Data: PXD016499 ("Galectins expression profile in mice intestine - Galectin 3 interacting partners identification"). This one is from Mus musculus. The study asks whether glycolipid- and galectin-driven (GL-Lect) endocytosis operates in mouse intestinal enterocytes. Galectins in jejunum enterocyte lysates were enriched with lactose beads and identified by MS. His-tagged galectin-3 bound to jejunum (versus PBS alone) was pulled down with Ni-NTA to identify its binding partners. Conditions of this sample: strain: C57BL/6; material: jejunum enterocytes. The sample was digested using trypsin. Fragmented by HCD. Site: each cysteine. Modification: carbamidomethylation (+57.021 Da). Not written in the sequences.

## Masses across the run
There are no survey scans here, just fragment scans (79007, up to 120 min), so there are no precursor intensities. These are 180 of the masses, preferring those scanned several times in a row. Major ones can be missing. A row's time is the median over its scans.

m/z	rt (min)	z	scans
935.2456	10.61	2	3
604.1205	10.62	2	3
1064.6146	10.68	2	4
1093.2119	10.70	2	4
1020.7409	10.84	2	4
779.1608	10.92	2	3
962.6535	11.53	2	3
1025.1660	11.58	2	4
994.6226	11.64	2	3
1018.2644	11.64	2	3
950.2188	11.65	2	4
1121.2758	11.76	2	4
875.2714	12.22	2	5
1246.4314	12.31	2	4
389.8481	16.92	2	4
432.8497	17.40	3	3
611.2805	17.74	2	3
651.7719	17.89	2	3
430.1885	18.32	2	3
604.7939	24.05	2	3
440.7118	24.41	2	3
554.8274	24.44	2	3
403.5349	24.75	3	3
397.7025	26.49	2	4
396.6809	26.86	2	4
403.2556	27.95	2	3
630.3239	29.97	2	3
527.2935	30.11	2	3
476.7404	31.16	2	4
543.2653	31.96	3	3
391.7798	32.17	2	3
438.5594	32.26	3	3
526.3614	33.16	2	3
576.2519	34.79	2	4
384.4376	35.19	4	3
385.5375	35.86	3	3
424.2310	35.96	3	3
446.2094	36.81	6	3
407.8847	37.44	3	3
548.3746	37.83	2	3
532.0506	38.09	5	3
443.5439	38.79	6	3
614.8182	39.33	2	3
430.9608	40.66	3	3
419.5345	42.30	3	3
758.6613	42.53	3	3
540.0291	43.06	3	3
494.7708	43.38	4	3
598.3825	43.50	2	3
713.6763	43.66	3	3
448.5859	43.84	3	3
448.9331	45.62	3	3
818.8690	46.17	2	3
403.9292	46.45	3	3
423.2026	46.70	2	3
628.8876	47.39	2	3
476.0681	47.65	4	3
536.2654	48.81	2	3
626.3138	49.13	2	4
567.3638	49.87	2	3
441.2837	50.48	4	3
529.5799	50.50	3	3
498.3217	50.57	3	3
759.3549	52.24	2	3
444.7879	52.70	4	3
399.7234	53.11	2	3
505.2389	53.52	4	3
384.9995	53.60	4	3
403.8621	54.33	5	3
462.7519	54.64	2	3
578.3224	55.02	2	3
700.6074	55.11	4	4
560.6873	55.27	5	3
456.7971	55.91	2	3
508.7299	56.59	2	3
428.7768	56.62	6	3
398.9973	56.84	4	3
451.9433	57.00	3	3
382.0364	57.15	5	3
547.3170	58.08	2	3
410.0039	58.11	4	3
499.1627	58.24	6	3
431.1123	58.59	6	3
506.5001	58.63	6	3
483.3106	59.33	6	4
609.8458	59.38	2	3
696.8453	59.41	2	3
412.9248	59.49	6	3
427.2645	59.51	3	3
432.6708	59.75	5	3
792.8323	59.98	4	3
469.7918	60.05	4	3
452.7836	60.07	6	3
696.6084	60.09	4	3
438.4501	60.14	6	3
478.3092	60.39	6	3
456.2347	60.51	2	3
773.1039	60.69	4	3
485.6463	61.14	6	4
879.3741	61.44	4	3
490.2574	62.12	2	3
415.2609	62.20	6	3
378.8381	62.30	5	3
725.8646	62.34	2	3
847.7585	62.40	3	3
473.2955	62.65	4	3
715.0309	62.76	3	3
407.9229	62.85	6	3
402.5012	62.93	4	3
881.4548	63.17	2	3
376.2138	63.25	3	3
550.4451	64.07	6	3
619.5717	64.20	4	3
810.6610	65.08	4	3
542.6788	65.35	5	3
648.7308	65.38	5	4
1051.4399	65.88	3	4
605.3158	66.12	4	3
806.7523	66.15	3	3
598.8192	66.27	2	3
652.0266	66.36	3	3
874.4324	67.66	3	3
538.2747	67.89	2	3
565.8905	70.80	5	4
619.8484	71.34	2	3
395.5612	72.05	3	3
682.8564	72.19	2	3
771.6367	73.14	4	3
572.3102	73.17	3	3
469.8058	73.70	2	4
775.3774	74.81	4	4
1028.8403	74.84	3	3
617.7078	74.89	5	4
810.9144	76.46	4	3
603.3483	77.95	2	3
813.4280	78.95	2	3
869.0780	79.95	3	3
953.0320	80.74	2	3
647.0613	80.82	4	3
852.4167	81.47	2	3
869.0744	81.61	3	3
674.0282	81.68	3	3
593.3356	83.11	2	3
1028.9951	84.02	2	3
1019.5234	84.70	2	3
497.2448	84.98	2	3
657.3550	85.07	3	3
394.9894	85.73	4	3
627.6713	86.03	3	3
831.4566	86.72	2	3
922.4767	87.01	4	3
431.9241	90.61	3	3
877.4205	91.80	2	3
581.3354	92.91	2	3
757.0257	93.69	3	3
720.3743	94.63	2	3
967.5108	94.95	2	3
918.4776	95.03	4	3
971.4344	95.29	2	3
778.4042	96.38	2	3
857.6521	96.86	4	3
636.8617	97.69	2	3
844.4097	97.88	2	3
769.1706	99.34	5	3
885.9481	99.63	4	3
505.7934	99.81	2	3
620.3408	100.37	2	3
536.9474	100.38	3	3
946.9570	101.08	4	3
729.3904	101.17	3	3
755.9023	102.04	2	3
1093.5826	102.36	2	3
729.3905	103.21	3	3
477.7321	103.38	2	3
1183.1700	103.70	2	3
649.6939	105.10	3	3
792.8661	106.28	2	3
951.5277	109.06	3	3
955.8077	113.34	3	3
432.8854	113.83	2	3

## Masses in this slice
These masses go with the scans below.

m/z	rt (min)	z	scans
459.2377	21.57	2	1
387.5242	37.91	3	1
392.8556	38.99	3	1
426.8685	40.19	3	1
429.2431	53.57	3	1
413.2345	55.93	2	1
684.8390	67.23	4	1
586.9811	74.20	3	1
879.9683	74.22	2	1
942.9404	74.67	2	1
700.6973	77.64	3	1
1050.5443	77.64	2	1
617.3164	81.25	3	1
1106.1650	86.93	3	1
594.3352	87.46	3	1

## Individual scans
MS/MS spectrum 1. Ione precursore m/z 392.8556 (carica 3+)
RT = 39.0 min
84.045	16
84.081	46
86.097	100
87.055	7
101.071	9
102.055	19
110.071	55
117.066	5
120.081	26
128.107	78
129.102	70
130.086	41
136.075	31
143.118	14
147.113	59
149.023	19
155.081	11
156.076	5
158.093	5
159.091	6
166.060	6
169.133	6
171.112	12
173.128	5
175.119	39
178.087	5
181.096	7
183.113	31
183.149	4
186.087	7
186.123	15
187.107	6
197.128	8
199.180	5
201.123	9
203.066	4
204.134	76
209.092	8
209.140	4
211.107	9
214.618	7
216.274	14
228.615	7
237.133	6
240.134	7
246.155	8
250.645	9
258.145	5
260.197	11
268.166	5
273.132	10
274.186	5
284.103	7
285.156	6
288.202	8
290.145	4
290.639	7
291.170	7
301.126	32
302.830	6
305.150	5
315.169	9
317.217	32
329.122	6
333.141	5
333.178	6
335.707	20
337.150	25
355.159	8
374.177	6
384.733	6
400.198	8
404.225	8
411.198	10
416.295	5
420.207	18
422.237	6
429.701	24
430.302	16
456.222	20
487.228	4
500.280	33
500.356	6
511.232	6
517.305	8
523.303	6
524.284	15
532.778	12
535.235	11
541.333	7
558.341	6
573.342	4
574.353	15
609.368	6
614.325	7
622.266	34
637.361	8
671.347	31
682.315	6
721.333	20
Assigned peaks:
84.045,immonium E-H2O
84.081,immonium K-NH3
86.097,immonium L/I
102.055,immonium E
110.071,immonium H
128.107,a1
129.102,y1-H2O
130.086,y1-NH3
136.075,immonium Y
147.113,y1
186.123,y2-H2O
187.107,y2-NH3
204.134,y2
228.615,b3++
291.170,a2
315.169,y3-H2O
333.178,y3
400.198,internal YHV
420.207,y4
429.701,y8++
456.222,b3
487.228,internal YHVS
511.232,y9++
535.235,y5
622.266,y6
721.333,y7
Proposed sequence: [Acetyl]-LYHVSDSEGK (0.90)

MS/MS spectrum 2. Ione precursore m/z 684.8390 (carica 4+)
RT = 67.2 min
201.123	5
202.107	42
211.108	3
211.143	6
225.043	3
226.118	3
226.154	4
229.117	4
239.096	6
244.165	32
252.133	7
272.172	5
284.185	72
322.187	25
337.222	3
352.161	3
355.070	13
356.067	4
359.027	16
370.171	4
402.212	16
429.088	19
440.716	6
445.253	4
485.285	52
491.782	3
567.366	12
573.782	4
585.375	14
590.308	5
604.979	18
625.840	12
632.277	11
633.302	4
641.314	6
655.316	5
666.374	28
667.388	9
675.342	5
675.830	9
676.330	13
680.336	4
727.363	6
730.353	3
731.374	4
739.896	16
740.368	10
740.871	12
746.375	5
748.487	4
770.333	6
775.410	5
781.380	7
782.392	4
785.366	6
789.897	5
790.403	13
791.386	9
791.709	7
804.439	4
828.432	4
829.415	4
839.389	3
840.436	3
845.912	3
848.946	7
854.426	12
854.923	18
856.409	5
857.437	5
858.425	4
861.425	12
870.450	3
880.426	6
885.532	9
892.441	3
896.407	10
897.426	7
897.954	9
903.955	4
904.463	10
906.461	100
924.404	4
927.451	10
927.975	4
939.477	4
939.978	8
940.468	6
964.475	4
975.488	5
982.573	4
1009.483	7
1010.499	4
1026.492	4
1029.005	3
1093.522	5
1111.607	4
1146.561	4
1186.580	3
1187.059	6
Assigned peaks:
252.133,b3
322.187,y2
573.782,y9++
604.979,y16+++
676.330,y5-H2O
680.336,b6
730.353,y12++
781.380,y6
791.386,y20+++
858.425,y15++
861.425,y22+++
896.407,y7
897.954,y16-H2O++
924.404,b8
964.475,y17++
1009.483,y8
1029.005,y18++
1093.522,y19++
1146.561,y9
1186.580,y20++
Proposed sequence: GPPLWEEDPGAKDVVHIDSEKDFR (0.99)

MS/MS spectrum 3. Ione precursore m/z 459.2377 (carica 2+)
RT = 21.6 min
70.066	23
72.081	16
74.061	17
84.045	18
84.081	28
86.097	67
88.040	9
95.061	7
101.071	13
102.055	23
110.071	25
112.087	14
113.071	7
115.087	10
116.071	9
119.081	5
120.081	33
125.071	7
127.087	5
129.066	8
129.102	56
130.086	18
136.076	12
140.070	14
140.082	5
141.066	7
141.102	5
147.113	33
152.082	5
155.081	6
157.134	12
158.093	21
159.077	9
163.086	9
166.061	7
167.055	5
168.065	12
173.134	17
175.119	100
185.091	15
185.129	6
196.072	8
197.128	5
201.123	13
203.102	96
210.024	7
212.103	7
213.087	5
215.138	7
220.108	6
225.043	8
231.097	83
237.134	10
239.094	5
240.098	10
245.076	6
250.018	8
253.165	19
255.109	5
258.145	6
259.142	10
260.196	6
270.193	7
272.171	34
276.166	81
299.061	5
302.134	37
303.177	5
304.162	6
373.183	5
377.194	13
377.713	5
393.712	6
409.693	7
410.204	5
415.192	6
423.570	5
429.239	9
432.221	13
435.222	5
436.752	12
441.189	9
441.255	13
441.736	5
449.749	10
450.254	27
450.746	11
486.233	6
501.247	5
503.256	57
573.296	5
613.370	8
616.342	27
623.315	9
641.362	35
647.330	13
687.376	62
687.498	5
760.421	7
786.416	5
Assigned peaks:
74.061,a1
84.045,immonium E-H2O
86.097,immonium L/I
101.071,immonium Q
102.055,immonium E
112.087,immonium R-NH3
158.093,y1-NH3
175.119,y1
203.102,a2
213.087,b2-H2O
231.097,b2
302.134,b3
304.162,y2
415.192,y3-NH3
432.221,y3
486.233,y4-NH3
503.256,y4
616.342,y5
687.376,y6
Proposed sequence: TEAIAQER (0.99)

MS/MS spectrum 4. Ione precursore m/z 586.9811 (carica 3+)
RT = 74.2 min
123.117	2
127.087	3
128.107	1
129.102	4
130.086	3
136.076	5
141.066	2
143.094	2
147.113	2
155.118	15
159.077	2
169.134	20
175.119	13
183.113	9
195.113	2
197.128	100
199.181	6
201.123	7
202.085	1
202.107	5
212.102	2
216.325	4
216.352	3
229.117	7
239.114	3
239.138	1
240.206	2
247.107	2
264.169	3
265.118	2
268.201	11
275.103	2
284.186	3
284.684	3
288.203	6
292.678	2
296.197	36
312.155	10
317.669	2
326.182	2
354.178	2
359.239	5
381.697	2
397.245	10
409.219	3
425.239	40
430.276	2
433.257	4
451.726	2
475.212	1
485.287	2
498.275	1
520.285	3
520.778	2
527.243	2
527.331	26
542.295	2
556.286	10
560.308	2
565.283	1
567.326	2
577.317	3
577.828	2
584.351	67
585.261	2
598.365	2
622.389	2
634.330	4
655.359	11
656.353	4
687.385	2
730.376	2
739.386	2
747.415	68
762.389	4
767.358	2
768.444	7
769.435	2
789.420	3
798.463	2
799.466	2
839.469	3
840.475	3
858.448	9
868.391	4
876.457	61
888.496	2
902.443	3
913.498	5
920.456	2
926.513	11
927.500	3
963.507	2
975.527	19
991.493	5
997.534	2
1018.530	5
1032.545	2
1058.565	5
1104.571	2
Assigned peaks:
136.076,immonium Y
175.119,y1
317.669,b5++
381.697,b6++
409.219,y3
433.257,b3
451.726,b8-H2O++
520.285,b4
556.286,y4
634.330,b5
655.359,y5
762.389,b6
768.444,y6
839.469,y7
840.475,y7 M+1
902.443,b8-H2O
920.456,b8
926.513,y8
991.493,b9
997.534,y9
1104.571,b10
Proposed sequence: RYLSNQASALVFFSR (0.90)

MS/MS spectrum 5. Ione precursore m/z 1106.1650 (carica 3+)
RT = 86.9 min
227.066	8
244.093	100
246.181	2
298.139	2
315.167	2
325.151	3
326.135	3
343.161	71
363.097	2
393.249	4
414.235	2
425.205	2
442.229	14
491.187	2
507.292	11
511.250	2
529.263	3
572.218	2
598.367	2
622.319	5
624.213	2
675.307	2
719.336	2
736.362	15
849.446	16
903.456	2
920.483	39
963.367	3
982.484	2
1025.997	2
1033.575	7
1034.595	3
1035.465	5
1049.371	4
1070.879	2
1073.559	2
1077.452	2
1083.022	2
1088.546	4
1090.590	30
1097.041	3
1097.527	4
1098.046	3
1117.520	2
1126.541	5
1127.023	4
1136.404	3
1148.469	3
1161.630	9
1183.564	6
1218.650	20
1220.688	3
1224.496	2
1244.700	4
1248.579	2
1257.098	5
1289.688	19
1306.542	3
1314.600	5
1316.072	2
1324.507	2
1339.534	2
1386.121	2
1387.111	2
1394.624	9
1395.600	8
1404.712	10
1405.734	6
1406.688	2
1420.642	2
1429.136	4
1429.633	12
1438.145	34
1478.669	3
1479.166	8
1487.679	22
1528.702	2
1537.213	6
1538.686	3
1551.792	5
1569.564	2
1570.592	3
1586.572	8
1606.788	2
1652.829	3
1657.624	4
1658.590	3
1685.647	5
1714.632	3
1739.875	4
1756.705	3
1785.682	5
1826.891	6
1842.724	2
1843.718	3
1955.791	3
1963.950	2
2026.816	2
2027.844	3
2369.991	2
Assigned peaks:
227.066,b2-NH3
244.093,b2
246.181,y2
315.167,a3
325.151,b3-H2O
326.135,b3-NH3
343.161,b3
363.097,internal SCD
393.249,y3
414.235,a4
425.205,b4-NH3
442.229,b4
491.187,internal NDNF
507.292,y4
511.250,b5-H2O
529.263,b5
622.319,y5
719.336,y6-NH3
736.362,y6
849.446,y7
903.456,y8-NH3
920.483,y8
982.484,y19++
1025.997,y20++
1033.575,y9
1073.559,y10-NH3
1083.022,y21++
1090.590,y10
1117.520,y22-H2O++
1126.541,y22++
1161.630,y11
1183.564,y23++
1218.650,y12
1248.579,y24-NH3++
1257.098,y24++
1289.688,y13
1314.600,y25++
1386.121,y26-NH3++
1394.624,y26++
1404.712,y14
1429.136,y27-H2O++
1429.633,y27-NH3++
1438.145,y27++
1478.669,y28-H2O++
1479.166,y28-NH3++
1487.679,y28++
1528.702,y29-NH3++
1537.213,y29++
1551.792,y15
1652.829,y16
1739.875,y17
1826.891,y18
1963.950,y19
Proposed sequence: DQVVSCDFNSNSHSSTFDAGAGIALNDNFVK (0.99)

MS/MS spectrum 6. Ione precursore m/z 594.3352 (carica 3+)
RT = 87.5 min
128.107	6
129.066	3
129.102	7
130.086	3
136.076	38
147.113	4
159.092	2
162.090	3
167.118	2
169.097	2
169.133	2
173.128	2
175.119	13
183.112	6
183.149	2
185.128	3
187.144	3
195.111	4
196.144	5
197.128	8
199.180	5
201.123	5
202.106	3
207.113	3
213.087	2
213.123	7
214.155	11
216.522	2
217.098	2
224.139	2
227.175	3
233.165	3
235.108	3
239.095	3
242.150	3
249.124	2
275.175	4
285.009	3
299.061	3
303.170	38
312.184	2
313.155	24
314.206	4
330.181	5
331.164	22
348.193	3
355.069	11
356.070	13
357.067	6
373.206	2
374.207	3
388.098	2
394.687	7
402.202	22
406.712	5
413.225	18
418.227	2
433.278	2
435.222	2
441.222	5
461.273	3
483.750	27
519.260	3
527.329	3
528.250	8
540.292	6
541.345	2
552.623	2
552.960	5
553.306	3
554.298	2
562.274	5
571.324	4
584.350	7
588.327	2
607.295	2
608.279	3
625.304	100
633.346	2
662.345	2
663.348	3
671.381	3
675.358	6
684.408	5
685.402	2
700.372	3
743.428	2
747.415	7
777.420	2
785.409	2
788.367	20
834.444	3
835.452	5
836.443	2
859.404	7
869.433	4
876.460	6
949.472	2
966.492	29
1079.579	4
Assigned peaks:
175.119,y1
214.155,a2
224.139,b2-H2O
242.150,b2
314.206,internal SLI
330.181,internal IFS-H2O
348.193,internal IFS
406.712,y6++
435.222,y7++
461.273,internal IFSL
483.750,y8++
540.292,y9++
562.274,y4
571.324,b5-H2O
588.327,parent-H2O+++
675.358,y5
684.408,b6-H2O
869.433,y7
949.472,y8-NH3
966.492,y8
1079.579,y9
Proposed sequence: QIFSLIIPGHINCIR (0.99)

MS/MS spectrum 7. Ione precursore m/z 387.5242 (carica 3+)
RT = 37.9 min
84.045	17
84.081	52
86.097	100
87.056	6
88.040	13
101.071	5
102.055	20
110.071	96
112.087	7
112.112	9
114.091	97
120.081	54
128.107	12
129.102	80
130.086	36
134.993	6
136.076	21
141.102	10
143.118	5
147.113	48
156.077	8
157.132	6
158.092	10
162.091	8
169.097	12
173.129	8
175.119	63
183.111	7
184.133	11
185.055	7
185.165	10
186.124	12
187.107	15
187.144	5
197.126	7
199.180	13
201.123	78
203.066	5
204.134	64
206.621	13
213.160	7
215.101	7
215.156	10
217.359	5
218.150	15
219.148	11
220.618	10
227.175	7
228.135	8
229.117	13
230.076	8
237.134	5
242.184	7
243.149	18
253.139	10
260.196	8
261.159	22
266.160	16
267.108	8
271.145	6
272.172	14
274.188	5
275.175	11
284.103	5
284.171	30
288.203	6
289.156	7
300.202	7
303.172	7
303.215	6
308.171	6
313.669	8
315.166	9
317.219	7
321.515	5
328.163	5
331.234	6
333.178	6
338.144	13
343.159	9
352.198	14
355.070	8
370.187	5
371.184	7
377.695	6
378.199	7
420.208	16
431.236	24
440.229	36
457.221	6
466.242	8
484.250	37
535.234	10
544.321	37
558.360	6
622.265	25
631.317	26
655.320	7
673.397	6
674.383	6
Compared with scan 1, this peptide measures about 15.99 Da lighter. Recurring here: that scan's y1, y2, y3, y4, y5 and y6. Shifted by that mass, divided by the ion's charge: that scan's b3 to 440.229, b3++ to 220.618.
Assigned peaks:
84.045,immonium E-H2O
84.081,immonium K-NH3
86.097,immonium L/I
88.040,immonium D
102.055,immonium E
110.071,immonium H
112.112,a1
129.102,y1-H2O
130.086,y1-NH3
136.076,immonium Y
147.113,y1
186.124,y2-H2O
187.107,y2-NH3
204.134,y2
220.618,b3++
275.175,a2
303.172,b2
313.669,b5++
315.166,y3-H2O
333.178,y3
371.184,b6++
420.208,y4
440.229,b3
535.234,y5
622.265,y6
Proposed sequence: [Delta:H(2)C(2)]-LYHVSDSEGK (0.85); else something unlisted (0.15)

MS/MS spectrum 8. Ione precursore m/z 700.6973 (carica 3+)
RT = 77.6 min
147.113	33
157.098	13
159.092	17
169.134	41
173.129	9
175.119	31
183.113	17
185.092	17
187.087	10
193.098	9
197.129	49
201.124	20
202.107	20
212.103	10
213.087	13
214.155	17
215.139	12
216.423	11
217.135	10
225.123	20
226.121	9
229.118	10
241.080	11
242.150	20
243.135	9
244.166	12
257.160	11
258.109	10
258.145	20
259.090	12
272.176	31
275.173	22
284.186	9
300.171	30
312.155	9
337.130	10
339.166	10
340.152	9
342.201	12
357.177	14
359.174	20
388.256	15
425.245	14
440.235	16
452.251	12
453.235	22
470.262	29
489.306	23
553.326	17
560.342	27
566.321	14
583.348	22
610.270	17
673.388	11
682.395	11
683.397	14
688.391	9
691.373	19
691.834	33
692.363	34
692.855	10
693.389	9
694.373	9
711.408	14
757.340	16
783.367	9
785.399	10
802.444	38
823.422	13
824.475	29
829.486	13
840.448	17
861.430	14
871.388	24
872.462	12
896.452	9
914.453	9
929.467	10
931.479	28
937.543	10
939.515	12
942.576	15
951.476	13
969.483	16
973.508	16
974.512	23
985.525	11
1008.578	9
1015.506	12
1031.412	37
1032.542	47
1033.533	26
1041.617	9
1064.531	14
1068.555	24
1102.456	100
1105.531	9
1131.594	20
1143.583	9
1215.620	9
Assigned peaks:
147.113,y1
214.155,a2
225.123,b2-NH3
242.150,b2
257.160,y2-H2O
258.145,y2-NH3
275.173,y2
339.166,b3-H2O
340.152,b3-NH3
342.201,internal IDL
357.177,b3
388.256,y3
452.251,b4-H2O
453.235,b4-NH3
470.262,b4
489.306,y4
560.342,y5
566.321,b5-NH3
583.348,b5
688.391,y6
693.389,b6-H2O
694.373,b6-NH3
711.408,b6
802.444,y7
823.422,b7-NH3
840.448,b7
872.462,y15++
914.453,y8-NH3
931.479,y8
951.476,b8-H2O
969.483,b8
1015.506,y9-NH3
1032.542,y9
1068.555,b9
1131.594,y10
Proposed sequence: QIDLLQEEVTENQATIQK (0.99)

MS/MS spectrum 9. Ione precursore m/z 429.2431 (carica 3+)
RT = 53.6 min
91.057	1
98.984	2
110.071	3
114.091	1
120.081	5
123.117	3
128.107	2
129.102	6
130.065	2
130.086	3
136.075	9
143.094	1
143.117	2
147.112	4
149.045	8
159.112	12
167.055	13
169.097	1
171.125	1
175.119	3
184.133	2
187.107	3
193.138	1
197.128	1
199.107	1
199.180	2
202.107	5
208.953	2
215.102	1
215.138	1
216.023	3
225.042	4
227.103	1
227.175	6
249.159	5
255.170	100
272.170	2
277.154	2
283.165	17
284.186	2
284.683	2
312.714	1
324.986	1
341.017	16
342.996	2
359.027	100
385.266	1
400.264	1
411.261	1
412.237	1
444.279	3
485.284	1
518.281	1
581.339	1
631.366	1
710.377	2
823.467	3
Assigned peaks:
110.071,immonium H
129.102,y1-H2O
130.086,y1-NH3
136.075,immonium Y
147.112,y1
159.112,a2
169.097,b2-H2O
187.107,b2
412.237,y7++
444.279,y4
581.339,y5
710.377,y6
823.467,y7
Proposed sequence: SVYLIEHPSLK (0.90)

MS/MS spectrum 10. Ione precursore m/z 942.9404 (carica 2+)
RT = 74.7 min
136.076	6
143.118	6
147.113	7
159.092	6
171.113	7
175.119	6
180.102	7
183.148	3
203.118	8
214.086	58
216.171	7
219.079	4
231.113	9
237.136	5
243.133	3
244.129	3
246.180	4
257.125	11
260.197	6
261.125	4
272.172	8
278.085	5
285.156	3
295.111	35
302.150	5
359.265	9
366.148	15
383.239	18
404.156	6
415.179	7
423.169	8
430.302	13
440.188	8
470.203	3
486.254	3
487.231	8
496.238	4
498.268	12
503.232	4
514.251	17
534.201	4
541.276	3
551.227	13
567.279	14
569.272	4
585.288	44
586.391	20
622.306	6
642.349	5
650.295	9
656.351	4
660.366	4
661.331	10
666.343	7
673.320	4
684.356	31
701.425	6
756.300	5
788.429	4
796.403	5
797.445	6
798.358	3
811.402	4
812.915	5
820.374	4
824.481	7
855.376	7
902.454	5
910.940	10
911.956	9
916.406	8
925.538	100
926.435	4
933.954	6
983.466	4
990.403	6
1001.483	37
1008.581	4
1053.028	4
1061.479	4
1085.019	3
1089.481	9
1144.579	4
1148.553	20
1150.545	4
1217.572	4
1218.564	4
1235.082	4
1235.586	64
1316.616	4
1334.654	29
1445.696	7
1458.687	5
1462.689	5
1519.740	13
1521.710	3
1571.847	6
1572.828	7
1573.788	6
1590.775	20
Assigned peaks:
136.076,immonium Y
147.113,y1
159.092,immonium W
231.113,b2-CH4SO
246.180,y2
257.125,internal AGQ
285.156,internal GQV
295.111,b2
302.150,b3-CH4SO
366.148,b3
383.239,y3
423.169,b4
487.231,b5-CH4SO
498.268,y4
534.201,b5-NH3
551.227,b5
622.306,a6
650.295,b6
661.331,y5
798.358,internal PWYDHV
910.940,parent-CH4SO++
983.466,y8-H2O
1001.483,y8
1148.553,y9
1217.572,y10-H2O
1218.564,y10-NH3
1235.586,y10
1334.654,y11
1445.696,y12-NH3
1519.740,y13
1590.775,y14
Proposed sequence: FM[Oxidation]AGQVSFGPWYDHVK (0.99)

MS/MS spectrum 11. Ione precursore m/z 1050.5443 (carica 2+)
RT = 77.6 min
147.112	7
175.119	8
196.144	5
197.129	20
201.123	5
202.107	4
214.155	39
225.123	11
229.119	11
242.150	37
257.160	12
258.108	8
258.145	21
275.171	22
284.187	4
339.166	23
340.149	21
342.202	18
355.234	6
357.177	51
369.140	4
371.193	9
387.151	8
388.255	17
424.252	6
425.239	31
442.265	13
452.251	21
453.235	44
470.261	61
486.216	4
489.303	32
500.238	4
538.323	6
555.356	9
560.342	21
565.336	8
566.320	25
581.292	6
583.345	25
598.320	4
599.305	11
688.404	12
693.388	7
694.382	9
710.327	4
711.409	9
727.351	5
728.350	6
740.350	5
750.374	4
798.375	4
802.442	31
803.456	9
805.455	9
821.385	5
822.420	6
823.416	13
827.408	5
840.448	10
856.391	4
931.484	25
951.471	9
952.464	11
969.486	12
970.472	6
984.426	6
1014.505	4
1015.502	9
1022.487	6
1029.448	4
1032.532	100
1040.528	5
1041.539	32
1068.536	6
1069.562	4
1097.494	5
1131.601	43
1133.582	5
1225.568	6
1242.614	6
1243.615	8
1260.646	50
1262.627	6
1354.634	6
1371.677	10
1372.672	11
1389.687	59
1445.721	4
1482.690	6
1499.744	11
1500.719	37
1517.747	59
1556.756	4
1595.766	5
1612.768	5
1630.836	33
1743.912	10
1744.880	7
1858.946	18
The same neutral mass as scan 8, at another charge and at about the same time. The peaks in common include scan 8's y3, y4, y5, y6, y7, y8, y9 and y10.
Assigned peaks:
147.112,y1
201.123,internal VT
214.155,a2
225.123,b2-NH3
229.119,internal ID
242.150,b2
257.160,y2-H2O
258.108,internal QE
258.145,y2-NH3
275.171,y2
339.166,b3-H2O
340.149,b3-NH3
342.202,internal IDL
355.234,internal LLQ
357.177,b3
369.140,internal QEE-H2O
371.193,internal LQE
387.151,internal QEE
388.255,y3
442.265,a4
452.251,b4-H2O
453.235,b4-NH3
470.261,b4
486.216,internal QEEV
489.303,y4
500.238,internal LQEE
560.342,y5
565.336,b5-H2O
566.320,b5-NH3
583.345,b5
688.404,y6
693.388,b6-H2O
694.382,b6-NH3
711.409,b6
750.374,y13-H2O++
802.442,y7
823.416,b7-NH3
840.448,b7
931.484,y8
951.471,b8-H2O
952.464,b8-NH3
969.486,b8
1015.502,y9-NH3
1032.532,y9
1041.539,parent-H2O++
1131.601,y10
1243.615,y11-NH3
1260.646,y11
1371.677,y12-H2O
1372.672,y12-NH3
1389.687,y12
1499.744,y13-H2O
1500.719,y13-NH3
1517.747,y13
1630.836,y14
1743.912,y15
1858.946,y16
Proposed sequence: QIDLLQEEVTENQATIQK (0.99)

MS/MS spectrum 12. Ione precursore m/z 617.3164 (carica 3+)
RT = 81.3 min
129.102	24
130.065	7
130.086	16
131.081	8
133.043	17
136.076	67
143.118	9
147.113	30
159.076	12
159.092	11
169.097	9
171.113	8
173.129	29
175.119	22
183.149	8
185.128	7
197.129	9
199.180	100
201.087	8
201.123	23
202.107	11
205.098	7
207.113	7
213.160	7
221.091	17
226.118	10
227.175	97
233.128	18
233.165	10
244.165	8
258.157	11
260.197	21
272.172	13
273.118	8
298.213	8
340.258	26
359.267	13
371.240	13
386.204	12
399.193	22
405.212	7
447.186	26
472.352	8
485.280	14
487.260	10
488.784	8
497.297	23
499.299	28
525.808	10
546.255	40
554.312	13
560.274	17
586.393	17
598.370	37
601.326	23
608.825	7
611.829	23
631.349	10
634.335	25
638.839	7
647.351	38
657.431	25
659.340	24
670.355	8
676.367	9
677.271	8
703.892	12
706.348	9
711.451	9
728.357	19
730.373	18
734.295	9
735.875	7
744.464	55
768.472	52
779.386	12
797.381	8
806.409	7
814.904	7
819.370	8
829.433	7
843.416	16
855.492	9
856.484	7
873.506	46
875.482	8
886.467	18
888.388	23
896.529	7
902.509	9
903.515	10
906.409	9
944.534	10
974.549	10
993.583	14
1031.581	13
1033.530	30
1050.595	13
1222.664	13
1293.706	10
Assigned peaks:
129.102,y1-H2O
130.086,y1-NH3
133.043,immonium C(cam)
136.076,immonium Y
147.113,y1
197.129,b2
260.197,y2
273.118,internal SAN
359.267,y3
386.204,internal SANL
447.186,internal PAYD
472.352,y4
546.255,b5
560.274,internal PAYDL
586.393,y5
631.349,a6
657.431,y6
659.340,b6
744.464,y7
819.370,b7
855.492,y8-H2O
856.484,y8-NH3
873.506,y8
888.388,b8-H2O
906.409,b8
944.534,y9
1031.581,y10
Proposed sequence: VPAYDLCSAESANLVLK (0.99)

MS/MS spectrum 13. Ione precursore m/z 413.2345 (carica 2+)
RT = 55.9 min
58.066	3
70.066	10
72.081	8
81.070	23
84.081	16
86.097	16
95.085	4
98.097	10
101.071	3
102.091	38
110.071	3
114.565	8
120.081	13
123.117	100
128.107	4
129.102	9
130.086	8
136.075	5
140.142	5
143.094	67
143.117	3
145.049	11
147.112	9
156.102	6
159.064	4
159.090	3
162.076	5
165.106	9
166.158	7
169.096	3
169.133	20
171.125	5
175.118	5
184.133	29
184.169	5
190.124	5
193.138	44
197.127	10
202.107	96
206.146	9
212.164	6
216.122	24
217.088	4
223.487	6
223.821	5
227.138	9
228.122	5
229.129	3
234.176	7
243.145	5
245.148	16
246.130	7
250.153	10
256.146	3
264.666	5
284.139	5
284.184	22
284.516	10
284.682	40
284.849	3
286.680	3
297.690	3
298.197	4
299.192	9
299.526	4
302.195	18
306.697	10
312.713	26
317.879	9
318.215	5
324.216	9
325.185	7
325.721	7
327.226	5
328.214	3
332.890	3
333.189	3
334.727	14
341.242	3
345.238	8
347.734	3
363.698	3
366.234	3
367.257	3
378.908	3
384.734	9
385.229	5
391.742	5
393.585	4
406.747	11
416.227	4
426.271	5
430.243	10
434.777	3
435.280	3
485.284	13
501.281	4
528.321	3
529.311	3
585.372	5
Assigned peaks:
70.066,immonium P
72.081,immonium V
84.081,immonium K-NH3
98.097,a1
101.071,immonium Q
129.102,y1-H2O
130.086,y1-NH3
147.112,y1
159.090,immonium W
169.133,a2
197.127,b2
325.185,b3
333.189,y2
430.243,y3
501.281,y4
Proposed sequence: [Delta:H(2)C(2)]-VAQAPWK (0.40); else something unlisted (0.60)

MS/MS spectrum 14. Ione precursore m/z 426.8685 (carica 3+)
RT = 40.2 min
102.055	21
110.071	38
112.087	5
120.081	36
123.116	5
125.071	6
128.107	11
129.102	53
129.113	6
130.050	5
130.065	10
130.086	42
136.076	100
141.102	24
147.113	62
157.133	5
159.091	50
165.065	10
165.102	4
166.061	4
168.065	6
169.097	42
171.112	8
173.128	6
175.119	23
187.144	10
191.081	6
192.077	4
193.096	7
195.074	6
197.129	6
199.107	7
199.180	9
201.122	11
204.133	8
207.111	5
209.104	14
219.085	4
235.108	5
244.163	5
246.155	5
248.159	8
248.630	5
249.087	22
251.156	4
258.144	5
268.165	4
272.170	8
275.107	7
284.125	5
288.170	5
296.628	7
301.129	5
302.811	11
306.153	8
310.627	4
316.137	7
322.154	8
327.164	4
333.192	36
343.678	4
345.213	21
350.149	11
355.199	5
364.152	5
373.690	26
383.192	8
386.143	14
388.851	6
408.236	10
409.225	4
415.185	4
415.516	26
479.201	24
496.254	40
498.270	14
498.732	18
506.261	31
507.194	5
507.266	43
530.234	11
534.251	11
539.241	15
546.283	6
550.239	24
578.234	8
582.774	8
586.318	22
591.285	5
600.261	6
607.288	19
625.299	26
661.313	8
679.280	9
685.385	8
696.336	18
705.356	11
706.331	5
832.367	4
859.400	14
Assigned peaks:
102.055,immonium E
110.071,immonium H
129.102,y1-H2O
130.086,y1-NH3
136.076,immonium Y
147.113,y1
159.091,immonium W
195.074,b2-NH3
248.630,y3++
306.153,internal PAH
333.192,y2
364.152,internal YAE
388.851,y9+++
496.254,y3
498.732,y7++
534.251,y8++
582.774,y9++
607.288,y4-H2O
625.299,y4
696.336,y5
859.400,y6
Proposed sequence: NPAHYAEYWK (0.99)

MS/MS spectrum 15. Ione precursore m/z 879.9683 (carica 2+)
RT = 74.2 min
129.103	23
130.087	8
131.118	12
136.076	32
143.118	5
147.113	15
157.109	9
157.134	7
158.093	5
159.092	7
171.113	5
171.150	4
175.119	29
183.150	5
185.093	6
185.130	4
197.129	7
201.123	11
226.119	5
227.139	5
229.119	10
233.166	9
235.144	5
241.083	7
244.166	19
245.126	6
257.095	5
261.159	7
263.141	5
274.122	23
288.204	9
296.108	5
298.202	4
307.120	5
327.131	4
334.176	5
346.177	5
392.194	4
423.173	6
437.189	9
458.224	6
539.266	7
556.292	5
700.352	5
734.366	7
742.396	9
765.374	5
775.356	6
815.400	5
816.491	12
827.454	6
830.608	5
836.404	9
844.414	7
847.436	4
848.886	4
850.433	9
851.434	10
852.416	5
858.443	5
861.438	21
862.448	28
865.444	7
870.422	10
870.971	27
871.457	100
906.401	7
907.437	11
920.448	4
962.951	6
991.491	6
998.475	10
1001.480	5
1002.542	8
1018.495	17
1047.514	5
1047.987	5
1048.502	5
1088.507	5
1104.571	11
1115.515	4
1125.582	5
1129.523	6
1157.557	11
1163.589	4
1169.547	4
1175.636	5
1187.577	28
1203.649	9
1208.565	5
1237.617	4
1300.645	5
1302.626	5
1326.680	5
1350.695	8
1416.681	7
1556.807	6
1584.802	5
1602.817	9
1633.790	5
The same neutral mass as scan 4, in a different charge state and at about the same time. Shared peaks include that scan's b8, b9, b10, y1 and y4.
Assigned peaks:
136.076,immonium Y
157.109,y1-H2O
158.093,y1-NH3
175.119,y1
245.126,y2-NH3
392.194,y3-NH3
539.266,y4-NH3
556.292,y4
815.400,b7-H2O
870.971,parent-H2O++
871.457,parent-NH3++
920.448,b8
991.491,b9
1104.571,b10
1125.582,y10
1203.649,b11
1326.680,y12
1350.695,b12
1556.807,a14
1584.802,b14
1602.817,y14
Proposed sequence: RYLSNQASALVFFSR (0.99)

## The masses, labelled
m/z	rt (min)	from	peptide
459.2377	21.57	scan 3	TEAIAQER
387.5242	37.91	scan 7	[Delta:H(2)C(2)]-LYHVSDSEGK
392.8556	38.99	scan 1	[Acetyl]-LYHVSDSEGK
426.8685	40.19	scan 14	NPAHYAEYWK
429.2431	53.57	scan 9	SVYLIEHPSLK
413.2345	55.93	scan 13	[Delta:H(2)C(2)]-VAQAPWK (only a guess)
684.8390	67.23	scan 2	GPPLWEEDPGAKDVVHIDSEKDFR
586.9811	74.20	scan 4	RYLSNQASALVFFSR
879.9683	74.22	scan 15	RYLSNQASALVFFSR
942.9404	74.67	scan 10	FM[Oxidation]AGQVSFGPWYDHVK
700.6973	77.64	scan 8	QIDLLQEEVTENQATIQK
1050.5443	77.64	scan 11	QIDLLQEEVTENQATIQK
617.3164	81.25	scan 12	VPAYDLCSAESANLVLK
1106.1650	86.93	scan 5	DQVVSCDFNSNSHSSTFDAGAGIALNDNFVK
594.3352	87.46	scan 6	QIFSLIIPGHINCIR